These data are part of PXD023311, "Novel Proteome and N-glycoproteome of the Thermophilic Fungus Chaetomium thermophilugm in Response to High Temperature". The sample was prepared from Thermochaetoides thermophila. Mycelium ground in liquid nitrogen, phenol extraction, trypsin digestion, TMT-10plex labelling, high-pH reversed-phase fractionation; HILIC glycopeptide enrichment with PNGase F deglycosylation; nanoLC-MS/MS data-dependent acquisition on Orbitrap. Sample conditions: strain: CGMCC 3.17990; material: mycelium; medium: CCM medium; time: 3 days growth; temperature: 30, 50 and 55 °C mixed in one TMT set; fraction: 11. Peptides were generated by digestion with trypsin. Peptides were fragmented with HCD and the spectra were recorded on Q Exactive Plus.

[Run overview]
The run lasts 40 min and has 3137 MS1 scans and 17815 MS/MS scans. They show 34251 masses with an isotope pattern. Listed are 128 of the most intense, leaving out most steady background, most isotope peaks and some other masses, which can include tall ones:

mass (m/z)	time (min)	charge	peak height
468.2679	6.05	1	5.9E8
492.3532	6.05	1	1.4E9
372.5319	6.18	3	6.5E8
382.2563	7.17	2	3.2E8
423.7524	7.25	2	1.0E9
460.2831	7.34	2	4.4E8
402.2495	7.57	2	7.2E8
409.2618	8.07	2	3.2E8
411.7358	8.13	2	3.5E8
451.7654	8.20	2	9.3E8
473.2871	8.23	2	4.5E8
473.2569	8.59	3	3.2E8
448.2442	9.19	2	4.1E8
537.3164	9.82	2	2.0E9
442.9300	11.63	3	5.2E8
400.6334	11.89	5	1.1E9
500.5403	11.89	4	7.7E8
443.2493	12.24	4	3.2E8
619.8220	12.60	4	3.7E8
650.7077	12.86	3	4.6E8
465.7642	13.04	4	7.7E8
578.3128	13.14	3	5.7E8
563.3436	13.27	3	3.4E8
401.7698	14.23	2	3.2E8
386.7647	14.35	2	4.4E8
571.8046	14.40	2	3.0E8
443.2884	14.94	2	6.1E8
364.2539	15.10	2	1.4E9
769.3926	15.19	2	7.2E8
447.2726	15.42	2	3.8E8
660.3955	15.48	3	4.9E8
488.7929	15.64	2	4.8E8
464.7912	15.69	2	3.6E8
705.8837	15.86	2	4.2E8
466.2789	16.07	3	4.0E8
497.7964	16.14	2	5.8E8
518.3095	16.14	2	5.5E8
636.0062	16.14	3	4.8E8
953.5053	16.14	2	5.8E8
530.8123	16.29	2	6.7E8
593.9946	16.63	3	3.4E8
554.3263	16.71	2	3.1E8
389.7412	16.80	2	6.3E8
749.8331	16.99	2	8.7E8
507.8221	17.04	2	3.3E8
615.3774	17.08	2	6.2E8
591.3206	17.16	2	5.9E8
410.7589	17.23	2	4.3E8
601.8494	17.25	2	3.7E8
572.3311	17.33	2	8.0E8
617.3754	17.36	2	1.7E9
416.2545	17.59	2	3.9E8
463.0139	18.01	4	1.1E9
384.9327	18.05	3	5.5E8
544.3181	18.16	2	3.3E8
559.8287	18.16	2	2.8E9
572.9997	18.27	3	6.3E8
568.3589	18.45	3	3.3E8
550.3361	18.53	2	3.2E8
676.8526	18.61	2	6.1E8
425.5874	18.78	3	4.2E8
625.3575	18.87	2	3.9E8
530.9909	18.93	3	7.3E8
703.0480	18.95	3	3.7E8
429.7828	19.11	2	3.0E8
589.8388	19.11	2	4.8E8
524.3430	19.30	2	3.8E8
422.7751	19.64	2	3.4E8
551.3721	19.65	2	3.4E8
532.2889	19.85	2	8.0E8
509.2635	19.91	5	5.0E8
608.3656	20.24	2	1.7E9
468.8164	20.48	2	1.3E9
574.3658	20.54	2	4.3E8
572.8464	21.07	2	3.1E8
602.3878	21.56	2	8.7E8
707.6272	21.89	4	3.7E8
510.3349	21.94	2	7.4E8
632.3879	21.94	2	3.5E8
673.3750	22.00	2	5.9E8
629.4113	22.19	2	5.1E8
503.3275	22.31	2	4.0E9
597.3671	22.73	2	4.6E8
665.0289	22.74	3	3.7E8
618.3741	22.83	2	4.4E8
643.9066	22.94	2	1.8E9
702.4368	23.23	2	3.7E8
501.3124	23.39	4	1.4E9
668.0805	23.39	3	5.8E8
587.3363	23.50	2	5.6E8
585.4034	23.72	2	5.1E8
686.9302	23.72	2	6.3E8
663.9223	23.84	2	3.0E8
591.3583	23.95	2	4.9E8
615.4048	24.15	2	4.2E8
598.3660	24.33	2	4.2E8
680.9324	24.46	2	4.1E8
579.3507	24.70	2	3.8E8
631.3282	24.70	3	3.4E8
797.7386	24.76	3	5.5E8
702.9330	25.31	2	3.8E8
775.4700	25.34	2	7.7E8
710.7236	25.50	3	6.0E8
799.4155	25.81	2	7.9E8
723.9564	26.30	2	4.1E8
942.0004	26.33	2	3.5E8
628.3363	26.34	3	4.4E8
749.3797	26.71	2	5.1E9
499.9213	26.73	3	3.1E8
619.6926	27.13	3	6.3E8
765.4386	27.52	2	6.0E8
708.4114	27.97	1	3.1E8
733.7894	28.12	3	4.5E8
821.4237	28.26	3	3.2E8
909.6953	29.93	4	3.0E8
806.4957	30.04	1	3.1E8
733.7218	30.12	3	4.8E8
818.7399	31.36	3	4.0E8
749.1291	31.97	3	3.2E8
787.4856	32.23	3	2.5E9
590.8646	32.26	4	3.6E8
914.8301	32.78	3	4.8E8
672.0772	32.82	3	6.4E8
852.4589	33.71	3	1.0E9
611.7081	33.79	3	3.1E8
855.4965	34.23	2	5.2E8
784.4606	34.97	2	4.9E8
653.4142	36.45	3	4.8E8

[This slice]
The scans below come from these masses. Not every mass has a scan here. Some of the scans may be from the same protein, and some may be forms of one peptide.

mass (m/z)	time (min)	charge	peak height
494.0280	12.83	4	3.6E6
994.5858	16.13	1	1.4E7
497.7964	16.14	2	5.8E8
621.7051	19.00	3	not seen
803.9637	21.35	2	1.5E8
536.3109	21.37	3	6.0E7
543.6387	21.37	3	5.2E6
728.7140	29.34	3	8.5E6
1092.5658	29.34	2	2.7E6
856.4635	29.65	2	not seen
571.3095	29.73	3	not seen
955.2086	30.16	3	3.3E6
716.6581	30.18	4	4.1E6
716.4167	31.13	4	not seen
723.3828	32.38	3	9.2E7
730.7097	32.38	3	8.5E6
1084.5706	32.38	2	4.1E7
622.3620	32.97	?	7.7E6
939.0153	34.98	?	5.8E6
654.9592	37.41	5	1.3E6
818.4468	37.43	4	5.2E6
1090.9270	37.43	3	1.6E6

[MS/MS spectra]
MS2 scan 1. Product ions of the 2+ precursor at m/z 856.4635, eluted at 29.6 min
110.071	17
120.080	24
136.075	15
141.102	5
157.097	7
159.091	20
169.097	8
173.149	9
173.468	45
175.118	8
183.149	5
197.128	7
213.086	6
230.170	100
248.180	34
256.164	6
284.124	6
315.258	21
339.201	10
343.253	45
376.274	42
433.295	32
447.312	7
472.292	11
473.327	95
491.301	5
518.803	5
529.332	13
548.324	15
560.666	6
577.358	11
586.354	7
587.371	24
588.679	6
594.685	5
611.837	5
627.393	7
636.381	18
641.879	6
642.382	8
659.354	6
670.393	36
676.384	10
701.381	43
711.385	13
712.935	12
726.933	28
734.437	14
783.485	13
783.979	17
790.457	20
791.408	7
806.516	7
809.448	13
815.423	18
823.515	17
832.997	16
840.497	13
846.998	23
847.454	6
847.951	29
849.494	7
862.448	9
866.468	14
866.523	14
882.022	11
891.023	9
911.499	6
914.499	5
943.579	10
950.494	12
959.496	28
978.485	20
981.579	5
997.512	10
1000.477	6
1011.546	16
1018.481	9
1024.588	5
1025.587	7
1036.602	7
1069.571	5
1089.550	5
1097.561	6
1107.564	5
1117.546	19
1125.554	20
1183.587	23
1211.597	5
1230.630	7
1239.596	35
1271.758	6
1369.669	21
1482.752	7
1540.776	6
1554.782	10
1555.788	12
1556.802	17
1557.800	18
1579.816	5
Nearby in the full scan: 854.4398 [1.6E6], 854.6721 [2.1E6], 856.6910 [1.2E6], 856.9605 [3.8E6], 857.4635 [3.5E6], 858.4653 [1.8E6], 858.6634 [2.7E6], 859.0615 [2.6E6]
Rank 1: [TMT6plex]-LWGDNYFNPK[TMT6plex], 0.99
What each peak is: {"120.080": "imm(F)", "136.075": "imm(Y)", "159.091": "imm(W)", "230.170": "cleaved tag", "315.258": "a1", "343.253": "b1", "376.274": "y1", "473.327": "y2", "529.332": "b2", "586.354": "b3", "587.371": "y3", "701.381": "b4", "734.437": "y4", "815.423": "b5", "847.454": "p-H2O²⁺", "847.951": "p-NH3²⁺", "950.494": "a6", "978.485": "b6", "1011.546": "y6", "1097.561": "a7", "1125.554": "b7", "1183.587": "y8", "1211.597": "a8", "1239.596": "b8", "1369.669": "y9"}

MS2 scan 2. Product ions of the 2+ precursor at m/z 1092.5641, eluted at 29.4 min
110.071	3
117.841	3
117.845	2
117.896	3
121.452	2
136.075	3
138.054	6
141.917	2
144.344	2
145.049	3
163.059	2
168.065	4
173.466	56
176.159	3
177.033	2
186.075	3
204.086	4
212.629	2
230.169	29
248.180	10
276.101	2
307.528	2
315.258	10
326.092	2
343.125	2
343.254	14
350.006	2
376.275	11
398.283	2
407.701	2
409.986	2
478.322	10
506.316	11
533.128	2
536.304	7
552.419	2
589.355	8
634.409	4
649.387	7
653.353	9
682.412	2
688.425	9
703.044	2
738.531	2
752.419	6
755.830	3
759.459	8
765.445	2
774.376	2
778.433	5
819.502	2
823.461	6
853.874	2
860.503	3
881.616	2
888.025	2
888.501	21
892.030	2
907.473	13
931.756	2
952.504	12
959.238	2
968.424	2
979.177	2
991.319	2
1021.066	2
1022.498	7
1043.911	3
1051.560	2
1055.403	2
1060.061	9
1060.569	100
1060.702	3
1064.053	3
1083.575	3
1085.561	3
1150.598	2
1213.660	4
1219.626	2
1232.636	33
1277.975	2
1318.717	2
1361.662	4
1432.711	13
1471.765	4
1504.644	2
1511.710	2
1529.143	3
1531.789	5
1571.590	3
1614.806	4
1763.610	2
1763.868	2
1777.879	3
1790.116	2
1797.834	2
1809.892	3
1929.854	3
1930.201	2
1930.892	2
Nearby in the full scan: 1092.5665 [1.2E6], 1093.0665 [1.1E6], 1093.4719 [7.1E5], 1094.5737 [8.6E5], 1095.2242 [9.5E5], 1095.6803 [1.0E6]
Rank 1: [TMT6plex]-LYM[Oxidation]VAEPLDEELC[Carbamidomethyl]K[TMT6plex], 0.99
What each peak is: {"136.075": "imm(Y)", "230.169": "cleaved tag", "315.258": "a1", "343.254": "b1", "376.275": "y1", "478.322": "a2", "506.316": "b2", "536.304": "y2", "589.355": "b3-CH4SO", "649.387": "y3", "653.353": "b3", "688.425": "b4-CH4SO", "752.419": "b4", "759.459": "b5-CH4SO", "778.433": "y4", "823.461": "b5", "888.501": "b6-CH4SO", "907.473": "y5", "952.504": "b6", "1022.498": "y6", "1060.569": "p-CH4SO²⁺", "1083.575": "p-H2O²⁺", "1213.660": "b9-CH4SO", "1232.636": "y8", "1361.662": "y9", "1432.711": "y10", "1531.789": "y11", "1777.879": "y13-CH4SO"}

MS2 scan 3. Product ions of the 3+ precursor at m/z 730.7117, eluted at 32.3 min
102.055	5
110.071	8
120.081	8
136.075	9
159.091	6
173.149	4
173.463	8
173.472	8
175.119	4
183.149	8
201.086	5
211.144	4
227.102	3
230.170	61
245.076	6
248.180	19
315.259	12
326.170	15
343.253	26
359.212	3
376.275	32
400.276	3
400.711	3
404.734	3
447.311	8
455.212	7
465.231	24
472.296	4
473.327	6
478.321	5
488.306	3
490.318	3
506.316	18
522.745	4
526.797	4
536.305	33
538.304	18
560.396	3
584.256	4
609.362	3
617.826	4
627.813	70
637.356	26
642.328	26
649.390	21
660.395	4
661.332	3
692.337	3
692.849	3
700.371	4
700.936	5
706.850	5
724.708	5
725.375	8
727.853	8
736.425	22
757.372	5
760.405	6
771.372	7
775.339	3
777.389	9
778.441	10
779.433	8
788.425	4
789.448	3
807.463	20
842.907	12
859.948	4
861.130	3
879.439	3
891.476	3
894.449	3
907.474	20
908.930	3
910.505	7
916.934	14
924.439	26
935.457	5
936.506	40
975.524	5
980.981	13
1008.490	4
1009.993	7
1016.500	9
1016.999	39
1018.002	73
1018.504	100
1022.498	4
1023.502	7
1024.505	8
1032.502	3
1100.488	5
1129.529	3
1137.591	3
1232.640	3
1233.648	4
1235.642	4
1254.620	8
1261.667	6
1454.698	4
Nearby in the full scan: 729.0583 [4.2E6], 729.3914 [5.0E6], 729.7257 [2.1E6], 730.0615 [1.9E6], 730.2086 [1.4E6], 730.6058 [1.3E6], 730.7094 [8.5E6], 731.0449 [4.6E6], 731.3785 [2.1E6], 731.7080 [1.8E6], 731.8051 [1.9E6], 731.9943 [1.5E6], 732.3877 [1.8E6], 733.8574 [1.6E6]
Compared with scan 2, this peptide measures about 6.00 Da heavier. Shared peaks include that scan's b1, b2, y1, y2 and y3.
Rank 1: [TMT6plex]-LYMVAEPLDEELC[Carbamidomethyl]K[TMT6plex] with a sodium ion in place of a proton (+21.982 Da) (unlocalised), 0.90
What each peak is: {"102.055": "imm(E)", "136.075": "imm(Y)", "183.149": "internal-PL-CO", "201.086": "internal-AE", "211.144": "internal-PL", "227.102": "internal-EP", "230.170": "cleaved tag", "315.259": "a1", "326.170": "internal-PLD", "343.253": "b1", "376.275": "y1", "455.212": "internal-EPLD", "465.231": "y5²⁺", "478.321": "a2", "488.306": "b2-H2O", "506.316": "b2", "522.745": "y6²⁺", "536.305": "y2", "609.362": "a3", "627.813": "y8²⁺", "637.356": "b3", "649.390": "y3", "692.337": "y9²⁺", "724.708": "p-H2O³⁺", "727.853": "y10²⁺", "736.425": "b4", "777.389": "y11²⁺", "789.448": "b5-H2O", "807.463": "b5", "842.907": "y12²⁺", "924.439": "y13²⁺", "936.506": "b6", "1254.620": "y8", "1261.667": "b9", "1454.698": "y10"}

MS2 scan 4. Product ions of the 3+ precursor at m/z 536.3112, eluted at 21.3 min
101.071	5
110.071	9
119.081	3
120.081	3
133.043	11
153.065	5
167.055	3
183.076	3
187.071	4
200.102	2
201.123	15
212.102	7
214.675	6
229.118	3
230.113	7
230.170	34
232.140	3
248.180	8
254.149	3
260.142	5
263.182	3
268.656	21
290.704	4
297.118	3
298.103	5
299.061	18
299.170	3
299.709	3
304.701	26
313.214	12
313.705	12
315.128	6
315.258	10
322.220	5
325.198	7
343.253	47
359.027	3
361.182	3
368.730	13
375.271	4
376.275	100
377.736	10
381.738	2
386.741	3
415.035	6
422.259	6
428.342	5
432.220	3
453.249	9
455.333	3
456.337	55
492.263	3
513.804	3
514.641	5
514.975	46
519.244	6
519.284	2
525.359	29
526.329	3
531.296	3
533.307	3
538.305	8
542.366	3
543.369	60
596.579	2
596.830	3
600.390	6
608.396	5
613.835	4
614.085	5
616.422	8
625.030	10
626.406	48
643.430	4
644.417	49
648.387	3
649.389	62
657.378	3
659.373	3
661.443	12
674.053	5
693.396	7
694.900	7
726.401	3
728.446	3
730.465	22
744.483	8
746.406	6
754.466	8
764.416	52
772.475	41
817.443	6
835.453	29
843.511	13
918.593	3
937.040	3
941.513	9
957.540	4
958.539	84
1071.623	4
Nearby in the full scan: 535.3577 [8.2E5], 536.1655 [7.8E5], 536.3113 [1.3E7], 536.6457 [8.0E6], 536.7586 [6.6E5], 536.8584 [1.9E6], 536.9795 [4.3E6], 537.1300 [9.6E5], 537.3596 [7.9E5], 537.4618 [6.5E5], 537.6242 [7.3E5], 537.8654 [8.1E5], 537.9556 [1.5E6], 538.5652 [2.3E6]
Rank 1: [TMT6plex]-LISTQADLC[Carbamidomethyl]K[TMT6plex], 0.99
What each peak is: {"101.071": "imm(Q)", "133.043": "imm(C(cam))", "187.071": "internal-AD", "200.102": "internal-QA", "201.123": "internal-IS", "212.102": "internal-TQ-H2O", "229.118": "internal-DL", "230.113": "internal-TQ", "230.170": "cleaved tag", "260.142": "y2-NH3²⁺", "268.656": "y2²⁺", "315.128": "internal-QAD", "315.258": "a1", "325.198": "y3²⁺", "343.253": "b1", "376.275": "y1", "428.342": "a2", "456.337": "b2", "519.284": "y2-NH3", "525.359": "b3-H2O", "543.369": "b3", "616.422": "a4", "626.406": "b4-H2O", "644.417": "b4", "649.389": "y3", "744.483": "a5", "746.406": "y4-H2O", "754.466": "b5-H2O", "764.416": "y4", "772.475": "b5", "817.443": "y5-H2O", "835.453": "y5", "843.511": "b6", "941.513": "b7-NH3", "958.539": "b7", "1071.623": "b8"}

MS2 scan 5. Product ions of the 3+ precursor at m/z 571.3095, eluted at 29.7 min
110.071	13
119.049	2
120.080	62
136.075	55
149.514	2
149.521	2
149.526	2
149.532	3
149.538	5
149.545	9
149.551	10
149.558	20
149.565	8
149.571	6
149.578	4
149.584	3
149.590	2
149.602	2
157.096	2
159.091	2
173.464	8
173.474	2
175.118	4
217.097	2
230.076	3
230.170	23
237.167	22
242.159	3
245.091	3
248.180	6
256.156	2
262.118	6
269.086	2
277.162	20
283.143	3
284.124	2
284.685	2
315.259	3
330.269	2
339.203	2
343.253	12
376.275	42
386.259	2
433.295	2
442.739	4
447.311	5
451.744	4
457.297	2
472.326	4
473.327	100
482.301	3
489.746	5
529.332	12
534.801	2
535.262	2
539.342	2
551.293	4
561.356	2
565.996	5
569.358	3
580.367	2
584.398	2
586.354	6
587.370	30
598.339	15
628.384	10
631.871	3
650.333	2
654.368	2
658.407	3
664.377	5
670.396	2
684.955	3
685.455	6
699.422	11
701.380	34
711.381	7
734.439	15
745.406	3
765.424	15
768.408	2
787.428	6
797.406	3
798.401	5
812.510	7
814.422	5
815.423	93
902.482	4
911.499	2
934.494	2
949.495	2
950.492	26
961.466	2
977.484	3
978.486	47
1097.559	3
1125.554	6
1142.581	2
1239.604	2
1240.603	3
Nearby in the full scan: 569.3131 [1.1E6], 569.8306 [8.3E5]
The same neutral mass as scan 1, at another charge and at about the same time. Recurring here: that scan's b5, b6, b7, b8, y1, y2, y3 and y4.
Rank 1: [TMT6plex]-LWGDNYFNPK[TMT6plex], 0.99
What each peak is: {"120.080": "imm(F)", "136.075": "imm(Y)", "159.091": "imm(W)", "230.076": "internal-DN", "230.170": "cleaved tag", "237.167": "y2²⁺", "262.118": "internal-FN", "315.259": "a1", "343.253": "b1", "376.275": "y1", "473.327": "y2", "529.332": "b2", "569.358": "y3-H2O", "586.354": "b3", "587.370": "y3", "701.380": "b4", "734.439": "y4", "787.428": "a5", "797.406": "b5-H2O", "798.401": "b5-NH3", "815.423": "b5", "950.492": "a6", "961.466": "b6-NH3", "978.486": "b6", "1097.559": "a7", "1125.554": "b7", "1239.604": "b8", "1240.603": "b8 isotope"}

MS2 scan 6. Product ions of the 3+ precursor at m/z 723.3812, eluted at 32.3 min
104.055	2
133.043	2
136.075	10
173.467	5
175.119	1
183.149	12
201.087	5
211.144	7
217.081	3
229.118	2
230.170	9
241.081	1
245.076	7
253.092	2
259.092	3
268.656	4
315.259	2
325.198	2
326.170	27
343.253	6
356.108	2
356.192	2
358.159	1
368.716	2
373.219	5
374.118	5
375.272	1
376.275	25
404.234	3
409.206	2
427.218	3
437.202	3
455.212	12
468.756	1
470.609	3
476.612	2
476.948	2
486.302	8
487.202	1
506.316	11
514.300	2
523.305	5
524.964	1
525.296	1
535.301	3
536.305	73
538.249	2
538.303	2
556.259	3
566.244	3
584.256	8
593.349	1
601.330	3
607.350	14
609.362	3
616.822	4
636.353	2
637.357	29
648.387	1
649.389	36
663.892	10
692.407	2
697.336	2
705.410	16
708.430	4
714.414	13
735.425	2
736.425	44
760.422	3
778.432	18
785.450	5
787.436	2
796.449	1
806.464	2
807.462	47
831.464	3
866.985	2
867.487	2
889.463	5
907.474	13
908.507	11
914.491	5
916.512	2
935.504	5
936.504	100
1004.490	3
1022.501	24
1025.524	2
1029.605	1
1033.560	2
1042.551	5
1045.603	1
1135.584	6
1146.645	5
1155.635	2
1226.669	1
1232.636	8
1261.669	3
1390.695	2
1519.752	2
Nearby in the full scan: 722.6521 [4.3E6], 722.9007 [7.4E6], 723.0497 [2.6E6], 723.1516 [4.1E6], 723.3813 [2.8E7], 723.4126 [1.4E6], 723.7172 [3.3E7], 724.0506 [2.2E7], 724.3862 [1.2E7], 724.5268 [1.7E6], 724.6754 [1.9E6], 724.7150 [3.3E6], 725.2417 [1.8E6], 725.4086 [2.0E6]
Compared with scan 2, this peptide measures about 15.99 Da lighter. Shared peaks include scan 2's b2, y1, y2, y3, y4, y5, y6 and y8. Moved by the same mass: that scan's b3 to 637.357, b4 to 736.425, b5 to 807.462, b6 to 936.504.
Rank 1: [TMT6plex]-LYMVAEPLDEELC[Carbamidomethyl]K[TMT6plex], 0.99
What each peak is: {"133.043": "imm(C(cam))", "136.075": "imm(Y)", "183.149": "internal-PL-CO", "201.087": "internal-AE", "211.144": "internal-PL", "217.081": "internal-DE-CO", "229.118": "internal-LD", "230.170": "cleaved tag", "241.081": "internal-EE-H2O", "245.076": "internal-DE", "259.092": "internal-EE", "268.656": "y2²⁺", "315.259": "a1", "325.198": "y3²⁺", "326.170": "internal-PLD", "343.253": "b1", "356.108": "internal-DEE-H2O", "358.159": "internal-LDE", "374.118": "internal-DEE", "376.275": "y1", "455.212": "internal-EPLD", "487.202": "internal-LDEE", "506.316": "b2", "536.305": "y2", "584.256": "internal-PLDEE", "609.362": "a3", "616.822": "y8²⁺", "637.357": "b3", "649.389": "y3", "697.336": "internal-PLDEEL", "708.430": "a4", "736.425": "b4", "760.422": "y4-H2O", "778.432": "y4", "807.462": "b5", "889.463": "y5-H2O", "907.474": "y5", "908.507": "a6", "936.504": "b6", "1004.490": "y6-H2O", "1022.501": "y6", "1033.560": "b7", "1135.584": "y7", "1146.645": "b8", "1232.636": "y8", "1261.669": "b9", "1519.752": "b11"}

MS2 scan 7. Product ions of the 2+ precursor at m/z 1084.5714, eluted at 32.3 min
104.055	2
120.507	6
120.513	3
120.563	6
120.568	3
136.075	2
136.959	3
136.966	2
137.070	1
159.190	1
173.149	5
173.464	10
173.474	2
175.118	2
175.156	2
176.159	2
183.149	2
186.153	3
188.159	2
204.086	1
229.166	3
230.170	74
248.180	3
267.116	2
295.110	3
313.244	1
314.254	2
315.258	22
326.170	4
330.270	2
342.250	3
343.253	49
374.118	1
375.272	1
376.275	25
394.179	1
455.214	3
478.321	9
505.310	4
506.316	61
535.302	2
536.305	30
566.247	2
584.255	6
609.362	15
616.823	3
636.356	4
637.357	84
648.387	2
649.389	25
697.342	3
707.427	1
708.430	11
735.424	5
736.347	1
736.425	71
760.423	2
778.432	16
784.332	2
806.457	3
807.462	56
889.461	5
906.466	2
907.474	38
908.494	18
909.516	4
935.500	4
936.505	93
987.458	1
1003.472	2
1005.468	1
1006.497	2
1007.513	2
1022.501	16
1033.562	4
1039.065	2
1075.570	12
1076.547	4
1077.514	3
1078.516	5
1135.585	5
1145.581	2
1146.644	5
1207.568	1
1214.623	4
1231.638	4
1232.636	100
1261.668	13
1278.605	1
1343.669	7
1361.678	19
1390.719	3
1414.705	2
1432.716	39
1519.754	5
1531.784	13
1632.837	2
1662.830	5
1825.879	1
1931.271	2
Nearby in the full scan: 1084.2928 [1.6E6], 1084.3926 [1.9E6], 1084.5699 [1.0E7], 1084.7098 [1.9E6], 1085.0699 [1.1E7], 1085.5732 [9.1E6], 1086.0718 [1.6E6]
The same neutral mass as scan 6, at another charge and at about the same time. Recurring here: scan 6's y2, y3, y4, y5, y6, y7, y8 and y8²⁺.
Rank 1: [TMT6plex]-LYMVAEPLDEELC[Carbamidomethyl]K[TMT6plex], 0.99
What each peak is: {"136.075": "imm(Y)", "230.170": "cleaved tag", "267.116": "internal-YM-CO", "295.110": "internal-YM", "315.258": "a1", "326.170": "internal-PLD", "343.253": "b1", "374.118": "internal-DEE", "376.275": "y1", "394.179": "internal-YMV", "455.214": "internal-EPLD", "478.321": "a2", "506.316": "b2", "536.305": "y2", "584.255": "internal-PLDEE", "609.362": "a3", "616.823": "y8²⁺", "637.357": "b3", "649.389": "y3", "697.342": "internal-PLDEEL", "708.430": "a4", "736.425": "b4", "760.423": "y4-H2O", "778.432": "y4", "807.462": "b5", "889.461": "y5-H2O", "907.474": "y5", "936.505": "b6", "1005.468": "y6-NH3", "1022.501": "y6", "1033.562": "b7", "1075.570": "p-H2O²⁺", "1135.585": "y7", "1146.644": "b8", "1214.623": "y8-H2O", "1232.636": "y8", "1261.668": "b9", "1343.669": "y9-H2O", "1361.678": "y9", "1390.719": "b10", "1414.705": "y10-H2O", "1432.716": "y10", "1519.754": "b11", "1531.784": "y11", "1632.837": "b12", "1662.830": "y12", "1825.879": "y13"}

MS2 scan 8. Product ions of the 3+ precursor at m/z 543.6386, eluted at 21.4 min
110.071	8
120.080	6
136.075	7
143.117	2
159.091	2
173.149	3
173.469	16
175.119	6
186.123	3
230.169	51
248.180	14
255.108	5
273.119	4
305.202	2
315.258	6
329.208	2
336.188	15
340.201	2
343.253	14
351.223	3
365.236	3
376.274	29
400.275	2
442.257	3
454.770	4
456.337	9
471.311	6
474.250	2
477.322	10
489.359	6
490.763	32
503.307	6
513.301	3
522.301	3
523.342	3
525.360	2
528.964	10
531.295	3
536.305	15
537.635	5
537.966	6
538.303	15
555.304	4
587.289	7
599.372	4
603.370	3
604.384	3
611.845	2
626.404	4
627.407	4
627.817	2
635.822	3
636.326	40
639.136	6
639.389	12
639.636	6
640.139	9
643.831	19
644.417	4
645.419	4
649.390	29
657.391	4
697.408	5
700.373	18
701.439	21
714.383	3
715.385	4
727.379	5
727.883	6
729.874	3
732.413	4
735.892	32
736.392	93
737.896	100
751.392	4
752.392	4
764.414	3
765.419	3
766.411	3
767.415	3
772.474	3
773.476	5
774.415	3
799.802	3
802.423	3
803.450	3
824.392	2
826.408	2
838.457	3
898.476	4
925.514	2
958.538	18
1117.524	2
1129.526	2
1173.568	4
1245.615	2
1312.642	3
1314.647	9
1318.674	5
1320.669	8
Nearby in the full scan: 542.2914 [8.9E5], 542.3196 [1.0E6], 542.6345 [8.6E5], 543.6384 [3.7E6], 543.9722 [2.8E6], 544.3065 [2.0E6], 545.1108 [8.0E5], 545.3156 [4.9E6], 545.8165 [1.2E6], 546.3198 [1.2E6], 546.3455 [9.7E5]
Compared with scan 4, this peptide measures about 21.98 Da heavier. Shared peaks include scan 4's b1, b2, b4, b5, y1 and y3.
Rank 1: [TMT6plex]-LISTQADLC[Carbamidomethyl]K[TMT6plex] plus a sodium ion in place of a proton (+21.982 Da), site not determined, 0.90
What each peak is: {"230.169": "cleaved tag", "315.258": "a1", "343.253": "b1", "376.274": "y1", "456.337": "b2", "525.360": "b3-H2O", "536.305": "y2", "537.635": "p-H2O³⁺", "537.966": "p-NH3³⁺", "587.289": "y8²⁺", "626.404": "b4-H2O", "643.831": "y9²⁺", "644.417": "b4", "649.390": "y3", "772.474": "b5", "1173.568": "y8"}

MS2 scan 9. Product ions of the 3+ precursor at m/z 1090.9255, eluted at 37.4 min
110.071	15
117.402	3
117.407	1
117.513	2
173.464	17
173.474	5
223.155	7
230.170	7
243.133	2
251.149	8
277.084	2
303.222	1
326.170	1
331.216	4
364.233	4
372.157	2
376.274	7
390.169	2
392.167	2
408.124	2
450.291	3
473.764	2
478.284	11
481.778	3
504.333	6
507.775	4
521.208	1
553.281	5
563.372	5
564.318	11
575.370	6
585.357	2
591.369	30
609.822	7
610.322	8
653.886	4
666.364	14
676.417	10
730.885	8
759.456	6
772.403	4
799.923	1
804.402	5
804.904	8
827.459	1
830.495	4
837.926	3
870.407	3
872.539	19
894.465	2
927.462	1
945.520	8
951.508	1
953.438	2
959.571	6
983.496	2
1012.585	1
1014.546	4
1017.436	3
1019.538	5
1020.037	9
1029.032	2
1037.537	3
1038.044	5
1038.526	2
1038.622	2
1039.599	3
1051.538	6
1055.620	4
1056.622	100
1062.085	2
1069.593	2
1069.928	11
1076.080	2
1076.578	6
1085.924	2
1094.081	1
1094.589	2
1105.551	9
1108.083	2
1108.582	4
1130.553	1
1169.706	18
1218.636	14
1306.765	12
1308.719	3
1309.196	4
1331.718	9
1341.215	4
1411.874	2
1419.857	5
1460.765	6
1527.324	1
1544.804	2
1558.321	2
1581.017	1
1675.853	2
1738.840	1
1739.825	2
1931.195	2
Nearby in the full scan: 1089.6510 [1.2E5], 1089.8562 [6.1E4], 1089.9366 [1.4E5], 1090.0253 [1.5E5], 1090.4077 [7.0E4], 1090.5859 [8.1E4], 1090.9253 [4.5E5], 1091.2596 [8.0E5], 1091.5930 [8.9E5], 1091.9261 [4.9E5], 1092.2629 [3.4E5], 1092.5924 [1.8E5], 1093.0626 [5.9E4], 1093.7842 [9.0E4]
Rank 1: [TMT6plex]-TFLPAADC[Carbamidomethyl]LLEM[Oxidation]MILHLPSPVTAQK[TMT6plex], 0.85 or [TMT6plex]-TFLPAADC[Carbamidomethyl]LLEMM[Oxidation]ILHLPSPVTAQK[TMT6plex], 0.10
Positional isomers that this scan does not fully resolve.
What each peak is (first sequence): {"110.071": "imm(H)", "223.155": "internal-LH-CO", "230.170": "cleaved tag", "243.133": "internal-LE", "251.149": "internal-LH", "277.084": "internal-EM[Oxidation]", "303.222": "a1", "331.216": "b1", "364.233": "internal-ILH", "372.157": "internal-LEM[Oxidation]-H2O", "376.274": "y1", "390.169": "internal-LEM[Oxidation]", "392.167": "internal-M[Oxidation]MI", "408.124": "internal-EM[Oxidation]M", "450.291": "a2", "478.284": "b2", "504.333": "y2", "521.208": "internal-LEM[Oxidation]M", "563.372": "a3", "575.370": "y3", "585.357": "y9²⁺", "591.369": "b3", "653.886": "y10²⁺", "676.417": "y4", "759.456": "b5", "830.495": "b6", "872.539": "y6", "945.520": "b7", "959.571": "y7", "1039.599": "y8-NH3", "1051.538": "b16²⁺", "1056.622": "y8", "1069.593": "p-CH4SO³⁺", "1105.551": "b8", "1108.083": "b17²⁺", "1108.582": "b17²⁺ isotope", "1169.706": "y9", "1218.636": "b9", "1306.765": "y10", "1331.718": "b10", "1419.857": "y11", "1460.765": "b11", "1738.840": "b13"}

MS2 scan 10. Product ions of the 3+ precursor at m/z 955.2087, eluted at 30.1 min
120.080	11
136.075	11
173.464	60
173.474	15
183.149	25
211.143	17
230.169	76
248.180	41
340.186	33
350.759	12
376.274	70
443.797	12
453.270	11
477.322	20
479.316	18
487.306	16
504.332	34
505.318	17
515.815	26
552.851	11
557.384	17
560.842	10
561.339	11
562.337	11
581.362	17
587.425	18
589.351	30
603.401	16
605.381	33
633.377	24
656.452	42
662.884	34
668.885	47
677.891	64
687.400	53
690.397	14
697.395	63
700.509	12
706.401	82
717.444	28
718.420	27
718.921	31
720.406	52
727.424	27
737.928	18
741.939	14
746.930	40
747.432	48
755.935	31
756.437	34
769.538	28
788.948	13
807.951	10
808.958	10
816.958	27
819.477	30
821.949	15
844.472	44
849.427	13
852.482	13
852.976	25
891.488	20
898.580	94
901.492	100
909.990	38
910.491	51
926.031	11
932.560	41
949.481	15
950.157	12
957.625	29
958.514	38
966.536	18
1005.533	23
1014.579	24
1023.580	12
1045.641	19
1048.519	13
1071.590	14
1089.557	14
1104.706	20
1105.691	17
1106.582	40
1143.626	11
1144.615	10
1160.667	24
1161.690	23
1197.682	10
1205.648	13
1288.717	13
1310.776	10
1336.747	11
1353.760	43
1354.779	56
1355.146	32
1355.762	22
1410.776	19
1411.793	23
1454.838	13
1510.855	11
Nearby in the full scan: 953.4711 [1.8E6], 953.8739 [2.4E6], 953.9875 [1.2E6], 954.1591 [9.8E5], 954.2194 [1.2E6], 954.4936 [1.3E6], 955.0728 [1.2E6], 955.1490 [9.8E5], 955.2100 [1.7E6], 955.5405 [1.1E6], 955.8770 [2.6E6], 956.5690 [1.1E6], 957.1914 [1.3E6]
Rank 1: [TMT6plex]-K[TMT6plex]IWAFGPDTTGAN[Deamidated]LLVDQTK[TMT6plex], 0.99
What each peak is: {"120.080": "imm(F)", "230.169": "cleaved tag", "350.759": "b2²⁺", "376.274": "y1", "443.797": "b3²⁺", "477.322": "y2", "479.316": "b4²⁺", "552.851": "b5²⁺", "581.362": "b6²⁺", "587.425": "b1", "605.381": "y3", "687.400": "b8²⁺", "700.509": "b2", "720.406": "y4", "737.928": "b9²⁺", "807.951": "b11-H2O²⁺", "816.958": "b11²⁺", "819.477": "y5", "852.482": "b12²⁺", "852.976": "b12²⁺ isotope", "909.990": "b13²⁺", "910.491": "b13²⁺ isotope", "932.560": "y6", "957.625": "b4", "966.536": "b14²⁺", "1045.641": "y7", "1160.667": "y8", "1288.717": "y10"}

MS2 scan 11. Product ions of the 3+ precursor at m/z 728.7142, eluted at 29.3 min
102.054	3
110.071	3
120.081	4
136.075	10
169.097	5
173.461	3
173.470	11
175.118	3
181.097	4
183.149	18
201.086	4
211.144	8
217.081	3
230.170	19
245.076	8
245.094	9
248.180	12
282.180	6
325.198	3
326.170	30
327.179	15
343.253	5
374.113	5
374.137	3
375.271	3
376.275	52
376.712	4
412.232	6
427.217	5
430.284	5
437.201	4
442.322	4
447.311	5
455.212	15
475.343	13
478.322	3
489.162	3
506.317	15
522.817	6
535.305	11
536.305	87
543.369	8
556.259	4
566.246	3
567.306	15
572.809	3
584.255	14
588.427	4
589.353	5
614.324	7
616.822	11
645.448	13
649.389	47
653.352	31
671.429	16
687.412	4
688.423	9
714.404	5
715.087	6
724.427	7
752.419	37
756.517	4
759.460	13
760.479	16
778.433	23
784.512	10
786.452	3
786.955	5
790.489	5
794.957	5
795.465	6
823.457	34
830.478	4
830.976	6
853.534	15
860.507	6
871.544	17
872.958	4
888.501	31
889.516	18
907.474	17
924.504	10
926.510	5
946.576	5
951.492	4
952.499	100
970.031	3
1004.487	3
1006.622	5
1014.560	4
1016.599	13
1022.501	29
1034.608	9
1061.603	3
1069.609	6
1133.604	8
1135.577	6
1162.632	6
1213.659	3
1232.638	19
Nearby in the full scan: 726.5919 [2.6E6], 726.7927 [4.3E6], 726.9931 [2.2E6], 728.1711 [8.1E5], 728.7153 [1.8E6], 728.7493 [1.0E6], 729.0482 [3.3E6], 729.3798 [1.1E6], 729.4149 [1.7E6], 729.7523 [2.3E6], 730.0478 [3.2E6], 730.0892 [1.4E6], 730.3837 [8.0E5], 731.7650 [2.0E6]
Same neutral mass as scan 2, in a different charge state and at about the same time. Recurring here: scan 2's b6, y1, y2, y3, y4, y5, y6 and y8.
Rank 1: [TMT6plex]-LYM[Oxidation]VAEPLDEELC[Carbamidomethyl]K[TMT6plex], 0.99
What each peak is: {"102.054": "imm(E)", "136.075": "imm(Y)", "183.149": "internal-PL-CO", "201.086": "internal-AE", "211.144": "internal-PL", "217.081": "internal-DE-CO", "230.170": "cleaved tag", "245.076": "internal-DE", "325.198": "y3²⁺", "326.170": "internal-PLD", "343.253": "b1", "376.275": "y1", "455.212": "internal-EPLD", "478.322": "a2", "506.317": "b2", "536.305": "y2", "584.255": "internal-PLDEE", "589.353": "b3-CH4SO", "616.822": "y8²⁺", "649.389": "y3", "653.352": "b3", "688.423": "b4-CH4SO", "724.427": "a4", "752.419": "b4", "759.460": "b5-CH4SO", "778.433": "y4", "795.465": "a5", "823.457": "b5", "888.501": "b6-CH4SO", "907.474": "y5", "924.504": "a6", "952.499": "b6", "1004.487": "y6-H2O", "1022.501": "y6", "1135.577": "y7", "1162.632": "b8", "1213.659": "b9-CH4SO", "1232.638": "y8"}

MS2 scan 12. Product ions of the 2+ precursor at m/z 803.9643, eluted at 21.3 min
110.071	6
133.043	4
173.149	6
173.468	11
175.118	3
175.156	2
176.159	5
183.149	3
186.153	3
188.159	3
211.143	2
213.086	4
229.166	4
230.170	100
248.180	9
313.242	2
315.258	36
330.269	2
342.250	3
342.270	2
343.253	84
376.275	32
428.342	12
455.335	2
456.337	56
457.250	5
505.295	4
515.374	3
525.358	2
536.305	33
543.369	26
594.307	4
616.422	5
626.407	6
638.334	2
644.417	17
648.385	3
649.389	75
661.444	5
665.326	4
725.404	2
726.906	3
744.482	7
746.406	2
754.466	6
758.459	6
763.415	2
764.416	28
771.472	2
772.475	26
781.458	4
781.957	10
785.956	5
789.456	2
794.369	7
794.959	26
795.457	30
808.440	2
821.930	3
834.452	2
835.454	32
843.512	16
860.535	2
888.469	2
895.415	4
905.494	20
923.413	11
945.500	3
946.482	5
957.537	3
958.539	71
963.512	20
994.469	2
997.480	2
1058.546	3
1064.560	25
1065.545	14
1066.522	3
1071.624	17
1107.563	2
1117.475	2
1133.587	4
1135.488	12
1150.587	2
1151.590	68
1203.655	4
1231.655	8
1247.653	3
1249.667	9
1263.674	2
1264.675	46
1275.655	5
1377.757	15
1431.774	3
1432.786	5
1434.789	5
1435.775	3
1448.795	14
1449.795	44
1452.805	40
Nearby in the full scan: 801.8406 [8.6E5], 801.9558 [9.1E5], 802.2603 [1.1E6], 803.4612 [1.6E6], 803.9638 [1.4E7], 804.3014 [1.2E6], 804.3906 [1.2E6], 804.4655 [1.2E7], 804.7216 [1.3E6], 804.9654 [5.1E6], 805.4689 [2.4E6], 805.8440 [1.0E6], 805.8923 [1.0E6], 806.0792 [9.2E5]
The same neutral mass as scan 4, in a different charge state and at about the same time. Shared peaks include that scan's b5, b6, b7, b8, y1, y3, y4 and y5.
Rank 1: [TMT6plex]-LISTQADLC[Carbamidomethyl]K[TMT6plex], 0.99
What each peak is: {"133.043": "imm(C(cam))", "230.170": "cleaved tag", "315.258": "a1", "343.253": "b1", "376.275": "y1", "428.342": "a2", "456.337": "b2", "515.374": "a3", "525.358": "b3-H2O", "536.305": "y2", "543.369": "b3", "616.422": "a4", "626.407": "b4-H2O", "644.417": "b4", "649.389": "y3", "744.482": "a5", "746.406": "y4-H2O", "754.466": "b5-H2O", "764.416": "y4", "772.475": "b5", "794.959": "p-H2O²⁺", "795.457": "p-NH3²⁺", "835.454": "y5", "843.512": "b6", "945.500": "y6-H2O", "946.482": "y6-NH3", "958.539": "b7", "963.512": "y6", "1064.560": "y7", "1071.624": "b8", "1133.587": "y8-H2O", "1151.590": "y8", "1203.655": "a9", "1231.655": "b9", "1247.653": "y9-NH3", "1264.675": "y9"}

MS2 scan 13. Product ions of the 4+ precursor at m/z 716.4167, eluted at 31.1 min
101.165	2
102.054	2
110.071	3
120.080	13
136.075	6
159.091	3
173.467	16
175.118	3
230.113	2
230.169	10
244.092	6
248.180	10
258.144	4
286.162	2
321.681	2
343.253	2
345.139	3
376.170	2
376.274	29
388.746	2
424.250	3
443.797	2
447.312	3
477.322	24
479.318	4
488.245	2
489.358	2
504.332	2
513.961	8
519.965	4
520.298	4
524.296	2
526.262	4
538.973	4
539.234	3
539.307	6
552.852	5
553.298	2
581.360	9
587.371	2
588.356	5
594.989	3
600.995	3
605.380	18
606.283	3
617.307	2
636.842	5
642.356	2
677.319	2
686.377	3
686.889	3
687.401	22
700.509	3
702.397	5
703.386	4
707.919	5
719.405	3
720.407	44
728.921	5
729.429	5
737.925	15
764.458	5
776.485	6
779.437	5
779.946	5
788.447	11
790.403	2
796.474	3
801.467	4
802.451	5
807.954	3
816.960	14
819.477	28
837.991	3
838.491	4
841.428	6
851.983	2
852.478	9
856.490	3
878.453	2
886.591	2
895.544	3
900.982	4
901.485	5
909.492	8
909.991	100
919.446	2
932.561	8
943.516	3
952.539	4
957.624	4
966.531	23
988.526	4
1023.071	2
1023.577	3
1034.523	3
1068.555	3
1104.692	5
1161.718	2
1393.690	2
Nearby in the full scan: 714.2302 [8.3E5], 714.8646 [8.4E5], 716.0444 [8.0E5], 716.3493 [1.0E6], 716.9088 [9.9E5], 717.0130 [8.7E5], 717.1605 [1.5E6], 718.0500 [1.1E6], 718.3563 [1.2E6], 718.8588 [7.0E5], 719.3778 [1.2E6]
Compared with scan 10, the neutral mass is about 0.97 Da lighter. Shared peaks include scan 10's b11²⁺, b12²⁺, y1, y2, y3, y4, y5 and y6. Shifted by that mass, divided by the ion's charge: that scan's b13²⁺ to 909.492.
Rank 1: [TMT6plex]-K[TMT6plex]IWAFGPDTTGANLLVDQTK[TMT6plex], 0.90
What each peak is: {"120.080": "imm(F)", "159.091": "imm(W)", "230.113": "internal-QT", "230.169": "cleaved tag", "244.092": "internal-DQ", "345.139": "internal-DQT", "376.274": "y1", "443.797": "b3²⁺", "477.322": "y2", "479.318": "b4²⁺", "552.852": "b5²⁺", "581.360": "b6²⁺", "587.371": "y3-H2O", "588.356": "y3-NH3", "605.380": "y3", "686.377": "y11-NH3²⁺", "687.401": "b8²⁺", "700.509": "b2", "702.397": "y4-H2O", "703.386": "y4-NH3", "720.407": "y4", "728.921": "b9-H2O²⁺", "729.429": "b9-H2O²⁺ isotope", "737.925": "b9²⁺", "779.437": "b10-H2O²⁺", "788.447": "b10²⁺", "801.467": "y5-H2O", "802.451": "y5-NH3", "807.954": "b11-H2O²⁺", "816.960": "b11²⁺", "819.477": "y5", "852.478": "b12²⁺", "886.591": "b3", "900.982": "b13-NH3²⁺", "901.485": "b13-NH3²⁺ isotope", "909.492": "b13²⁺", "932.561": "y6", "957.624": "b4", "1104.692": "b5", "1161.718": "b6"}

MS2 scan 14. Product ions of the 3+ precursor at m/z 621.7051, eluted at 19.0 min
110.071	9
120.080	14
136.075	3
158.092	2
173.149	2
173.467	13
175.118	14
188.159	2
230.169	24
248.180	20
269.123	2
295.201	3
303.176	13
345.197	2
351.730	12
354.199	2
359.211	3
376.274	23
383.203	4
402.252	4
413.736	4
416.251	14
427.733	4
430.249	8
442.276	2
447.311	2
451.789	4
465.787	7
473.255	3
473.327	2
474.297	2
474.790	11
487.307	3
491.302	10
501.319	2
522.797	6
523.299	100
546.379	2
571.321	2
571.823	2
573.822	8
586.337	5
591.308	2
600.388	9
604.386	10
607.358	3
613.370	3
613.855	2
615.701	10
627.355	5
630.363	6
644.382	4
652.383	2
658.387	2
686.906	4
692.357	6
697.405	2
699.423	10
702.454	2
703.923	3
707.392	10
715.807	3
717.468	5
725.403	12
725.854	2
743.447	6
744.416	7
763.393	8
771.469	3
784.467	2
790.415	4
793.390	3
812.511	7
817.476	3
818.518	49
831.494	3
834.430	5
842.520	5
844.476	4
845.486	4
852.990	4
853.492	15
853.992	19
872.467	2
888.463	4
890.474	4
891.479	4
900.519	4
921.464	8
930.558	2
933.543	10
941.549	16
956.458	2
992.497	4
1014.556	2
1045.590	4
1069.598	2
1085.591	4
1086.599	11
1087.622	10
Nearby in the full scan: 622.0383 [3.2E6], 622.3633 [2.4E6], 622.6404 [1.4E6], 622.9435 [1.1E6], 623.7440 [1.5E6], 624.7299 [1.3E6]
Rank 1: [TMT6plex]-K[TMT6plex]DEVN[Deamidated]TLLDK[TMT6plex], 0.99
What each peak is: {"230.169": "cleaved tag", "351.730": "b2²⁺", "376.274": "y1", "416.251": "b3²⁺", "465.787": "b4²⁺", "491.302": "y2", "523.299": "b5²⁺", "573.822": "b6²⁺", "604.386": "y3", "615.701": "p-H2O³⁺", "630.363": "b7²⁺", "686.906": "b8²⁺", "702.454": "b2", "717.468": "y4", "744.416": "b9²⁺", "818.518": "y5", "831.494": "b3", "930.558": "b4", "933.543": "y6", "1045.590": "b5"}

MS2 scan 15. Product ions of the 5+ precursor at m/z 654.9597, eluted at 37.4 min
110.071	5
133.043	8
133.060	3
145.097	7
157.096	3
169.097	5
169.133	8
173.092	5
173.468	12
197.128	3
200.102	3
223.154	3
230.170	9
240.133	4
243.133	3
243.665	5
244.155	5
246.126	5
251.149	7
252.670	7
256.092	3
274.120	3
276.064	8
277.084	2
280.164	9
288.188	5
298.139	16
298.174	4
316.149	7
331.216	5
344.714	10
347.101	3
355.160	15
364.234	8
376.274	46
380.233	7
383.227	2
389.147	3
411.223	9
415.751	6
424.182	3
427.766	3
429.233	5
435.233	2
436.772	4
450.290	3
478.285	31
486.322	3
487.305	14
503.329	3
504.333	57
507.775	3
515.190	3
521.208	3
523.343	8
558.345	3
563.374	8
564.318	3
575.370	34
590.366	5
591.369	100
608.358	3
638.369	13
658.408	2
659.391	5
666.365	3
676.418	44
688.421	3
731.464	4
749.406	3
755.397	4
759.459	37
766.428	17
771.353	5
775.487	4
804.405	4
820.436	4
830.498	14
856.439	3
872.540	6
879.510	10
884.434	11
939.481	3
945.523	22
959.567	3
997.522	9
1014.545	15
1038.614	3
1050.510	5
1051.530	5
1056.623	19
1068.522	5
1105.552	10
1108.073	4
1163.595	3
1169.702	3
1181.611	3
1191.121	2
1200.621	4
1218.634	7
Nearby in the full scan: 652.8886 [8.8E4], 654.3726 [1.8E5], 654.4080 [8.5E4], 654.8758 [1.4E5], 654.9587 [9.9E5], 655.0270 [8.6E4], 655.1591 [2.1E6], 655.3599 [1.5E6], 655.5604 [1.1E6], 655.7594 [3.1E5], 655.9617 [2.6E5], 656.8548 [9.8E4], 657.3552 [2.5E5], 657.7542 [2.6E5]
Same neutral mass as scan 9, at another charge and at about the same time. The peaks in common include scan 9's y1, y2, y3, y4, y6, y7, y8 and y9.
Rank 1: [TMT6plex]-TFLPAADC[Carbamidomethyl]LLEM[Oxidation]MILHLPSPVTAQK[TMT6plex], 0.80 or [TMT6plex]-TFLPAADC[Carbamidomethyl]LLEMM[Oxidation]ILHLPSPVTAQK[TMT6plex], 0.20
Positional isomers that this scan does not fully resolve.
What each peak is (first sequence): {"110.071": "imm(H)", "133.043": "imm(C(cam))", "145.097": "internal-TA-CO", "169.097": "internal-PA", "169.133": "internal-PV-CO", "173.092": "internal-TA", "197.128": "internal-PV", "200.102": "internal-AQ", "223.154": "internal-LH-CO", "230.170": "cleaved tag", "240.133": "internal-PAA", "243.133": "internal-LE", "244.155": "y2-NH3²⁺", "246.126": "internal-C[Carbamidomethyl]L-CO", "251.149": "internal-LH", "252.670": "y2²⁺", "274.120": "internal-C[Carbamidomethyl]L", "276.064": "internal-DC[Carbamidomethyl]", "277.084": "internal-EM[Oxidation]", "280.164": "internal-LPS-H2O", "288.188": "y3²⁺", "298.174": "internal-LPS", "331.216": "b1", "347.101": "internal-ADC[Carbamidomethyl]", "355.160": "internal-PAAD", "364.234": "internal-ILH", "376.274": "y1", "389.147": "internal-DC[Carbamidomethyl]L", "427.766": "y6-H2O²⁺", "435.233": "internal-HLPS", "436.772": "y6²⁺", "450.290": "a2", "478.285": "b2", "486.322": "y2-H2O", "487.305": "y2-NH3", "504.333": "y2", "515.190": "internal-PAADC[Carbamidomethyl]", "521.208": "internal-LEM[Oxidation]M", "558.345": "y3-NH3", "563.374": "a3", "575.370": "y3", "591.369": "b3", "658.408": "y4-H2O", "659.391": "y4-NH3", "676.418": "y4", "688.421": "b4", "731.464": "a5", "759.459": "b5", "775.487": "y5", "830.498": "b6", "872.540": "y6", "945.523": "b7", "959.567": "y7", "1038.614": "y8-H2O", "1051.530": "b16²⁺", "1056.623": "y8", "1105.552": "b8", "1108.073": "b17²⁺", "1169.702": "y9", "1191.121": "b19-H2O²⁺", "1200.621": "b9-H2O", "1218.634": "b9"}

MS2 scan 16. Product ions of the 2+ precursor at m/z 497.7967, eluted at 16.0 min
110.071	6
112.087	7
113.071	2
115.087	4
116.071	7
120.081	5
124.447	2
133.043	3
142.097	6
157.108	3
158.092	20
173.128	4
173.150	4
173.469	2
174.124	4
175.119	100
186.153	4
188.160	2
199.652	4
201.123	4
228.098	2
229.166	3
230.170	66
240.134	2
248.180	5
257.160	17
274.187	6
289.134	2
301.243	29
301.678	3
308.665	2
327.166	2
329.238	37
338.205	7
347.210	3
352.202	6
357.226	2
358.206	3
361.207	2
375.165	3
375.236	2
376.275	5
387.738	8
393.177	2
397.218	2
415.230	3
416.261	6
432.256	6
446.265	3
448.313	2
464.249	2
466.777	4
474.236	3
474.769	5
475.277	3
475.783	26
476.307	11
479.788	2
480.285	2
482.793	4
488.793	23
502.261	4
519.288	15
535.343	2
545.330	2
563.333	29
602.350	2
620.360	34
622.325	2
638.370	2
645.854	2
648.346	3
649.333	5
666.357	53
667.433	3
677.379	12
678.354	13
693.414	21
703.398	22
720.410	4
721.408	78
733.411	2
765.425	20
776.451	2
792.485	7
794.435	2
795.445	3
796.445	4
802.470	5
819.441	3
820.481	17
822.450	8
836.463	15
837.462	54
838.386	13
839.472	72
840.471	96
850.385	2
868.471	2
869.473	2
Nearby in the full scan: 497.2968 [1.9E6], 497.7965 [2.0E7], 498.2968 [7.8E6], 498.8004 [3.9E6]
Rank 1: [TMT6plex]-VFSGTVR, 0.99
What each peak is: {"112.087": "imm(R-NH3)", "120.081": "imm(F)", "157.108": "y1-H2O", "158.092": "y1-NH3", "173.128": "internal-TV-CO", "175.119": "y1", "201.123": "internal-TV", "230.170": "cleaved tag", "257.160": "y2-NH3", "274.187": "y2", "301.243": "a1", "329.238": "b1", "357.226": "y3-H2O", "358.206": "y3-NH3", "375.236": "y3", "393.177": "internal-FSGT", "415.230": "y4-NH3", "432.256": "y4", "448.313": "a2", "476.307": "b2", "488.793": "p-H2O²⁺", "502.261": "y5-NH3", "519.288": "y5", "535.343": "a3", "545.330": "b3-H2O", "563.333": "b3", "602.350": "b4-H2O", "620.360": "b4", "648.346": "y6-H2O", "649.333": "y6-NH3", "666.357": "y6", "693.414": "a5", "703.398": "b5-H2O", "721.408": "b5", "792.485": "a6", "802.470": "b6-H2O", "820.481": "b6"}

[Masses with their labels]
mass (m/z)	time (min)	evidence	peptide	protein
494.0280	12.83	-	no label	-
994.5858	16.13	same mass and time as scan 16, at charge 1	[TMT6plex]-VFSGTVR	Elongation factor 2 (G0S5T7)
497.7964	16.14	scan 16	[TMT6plex]-VFSGTVR	Elongation factor 2 (G0S5T7)
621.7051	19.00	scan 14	[TMT6plex]-K[TMT6plex]DEVN[Deamidated]TLLDK[TMT6plex]	Elongation factor 2 (G0S5T7)
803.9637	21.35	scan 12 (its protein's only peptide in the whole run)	[TMT6plex]-LISTQADLC[Carbamidomethyl]K[TMT6plex]	Phosphatidylglycerol/phosphatidylinositol transfer protein (G0S3R7) (rests on one peptide)
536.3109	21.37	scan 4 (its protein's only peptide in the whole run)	[TMT6plex]-LISTQADLC[Carbamidomethyl]K[TMT6plex]	Phosphatidylglycerol/phosphatidylinositol transfer protein (G0S3R7) (rests on one peptide)
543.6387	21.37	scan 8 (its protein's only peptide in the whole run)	[TMT6plex]-LISTQADLC[Carbamidomethyl]K[TMT6plex] with a sodium ion in place of a proton (+21.982 Da); the site is not settled	Phosphatidylglycerol/phosphatidylinositol transfer protein (G0S3R7) (rests on one peptide)
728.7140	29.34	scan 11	[TMT6plex]-LYM[Oxidation]VAEPLDEELC[Carbamidomethyl]K[TMT6plex]	Elongation factor 2 (G0S5T7)
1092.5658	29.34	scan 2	[TMT6plex]-LYM[Oxidation]VAEPLDEELC[Carbamidomethyl]K[TMT6plex]	Elongation factor 2 (G0S5T7)
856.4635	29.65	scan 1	[TMT6plex]-LWGDNYFNPK[TMT6plex]	Elongation factor 2 (G0S5T7)
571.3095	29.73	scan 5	[TMT6plex]-LWGDNYFNPK[TMT6plex]	Elongation factor 2 (G0S5T7)
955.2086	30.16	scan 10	[TMT6plex]-K[TMT6plex]IWAFGPDTTGAN[Deamidated]LLVDQTK[TMT6plex]	Elongation factor 2 (G0S5T7)
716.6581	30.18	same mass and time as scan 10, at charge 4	[TMT6plex]-K[TMT6plex]IWAFGPDTTGAN[Deamidated]LLVDQTK[TMT6plex]	Elongation factor 2 (G0S5T7)
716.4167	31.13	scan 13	[TMT6plex]-K[TMT6plex]IWAFGPDTTGANLLVDQTK[TMT6plex]	Elongation factor 2 (G0S5T7)
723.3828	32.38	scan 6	[TMT6plex]-LYMVAEPLDEELC[Carbamidomethyl]K[TMT6plex]	Elongation factor 2 (G0S5T7)
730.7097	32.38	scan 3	[TMT6plex]-LYMVAEPLDEELC[Carbamidomethyl]K[TMT6plex] plus a sodium ion in place of a proton (+21.982 Da), site not determined	Elongation factor 2 (G0S5T7)
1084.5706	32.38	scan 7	[TMT6plex]-LYMVAEPLDEELC[Carbamidomethyl]K[TMT6plex]	Elongation factor 2 (G0S5T7)
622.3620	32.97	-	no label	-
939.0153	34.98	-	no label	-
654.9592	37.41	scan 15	[TMT6plex]-TFLPAADC[Carbamidomethyl]LLEM[Oxidation]MILHLPSPVTAQK[TMT6plex] (site uncertain)	Elongation factor 2 (G0S5T7)
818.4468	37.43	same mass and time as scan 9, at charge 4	[TMT6plex]-TFLPAADC[Carbamidomethyl]LLEM[Oxidation]MILHLPSPVTAQK[TMT6plex] (site uncertain)	Elongation factor 2 (G0S5T7)
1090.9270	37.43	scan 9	[TMT6plex]-TFLPAADC[Carbamidomethyl]LLEM[Oxidation]MILHLPSPVTAQK[TMT6plex] (site uncertain)	Elongation factor 2 (G0S5T7)

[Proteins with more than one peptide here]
- Scans 1, 2, 3, 5, 6, 7, 9, 10, 11, 13, 14, 15 and 16: 6 peptides of Elongation factor 2 (CTHT_0033570, G0S5T7, Chaetomium thermophilum). These scans cover residues 246-255, 295-304, 328-352, 402-408, 588-601 and 634-653 of its 845 residues.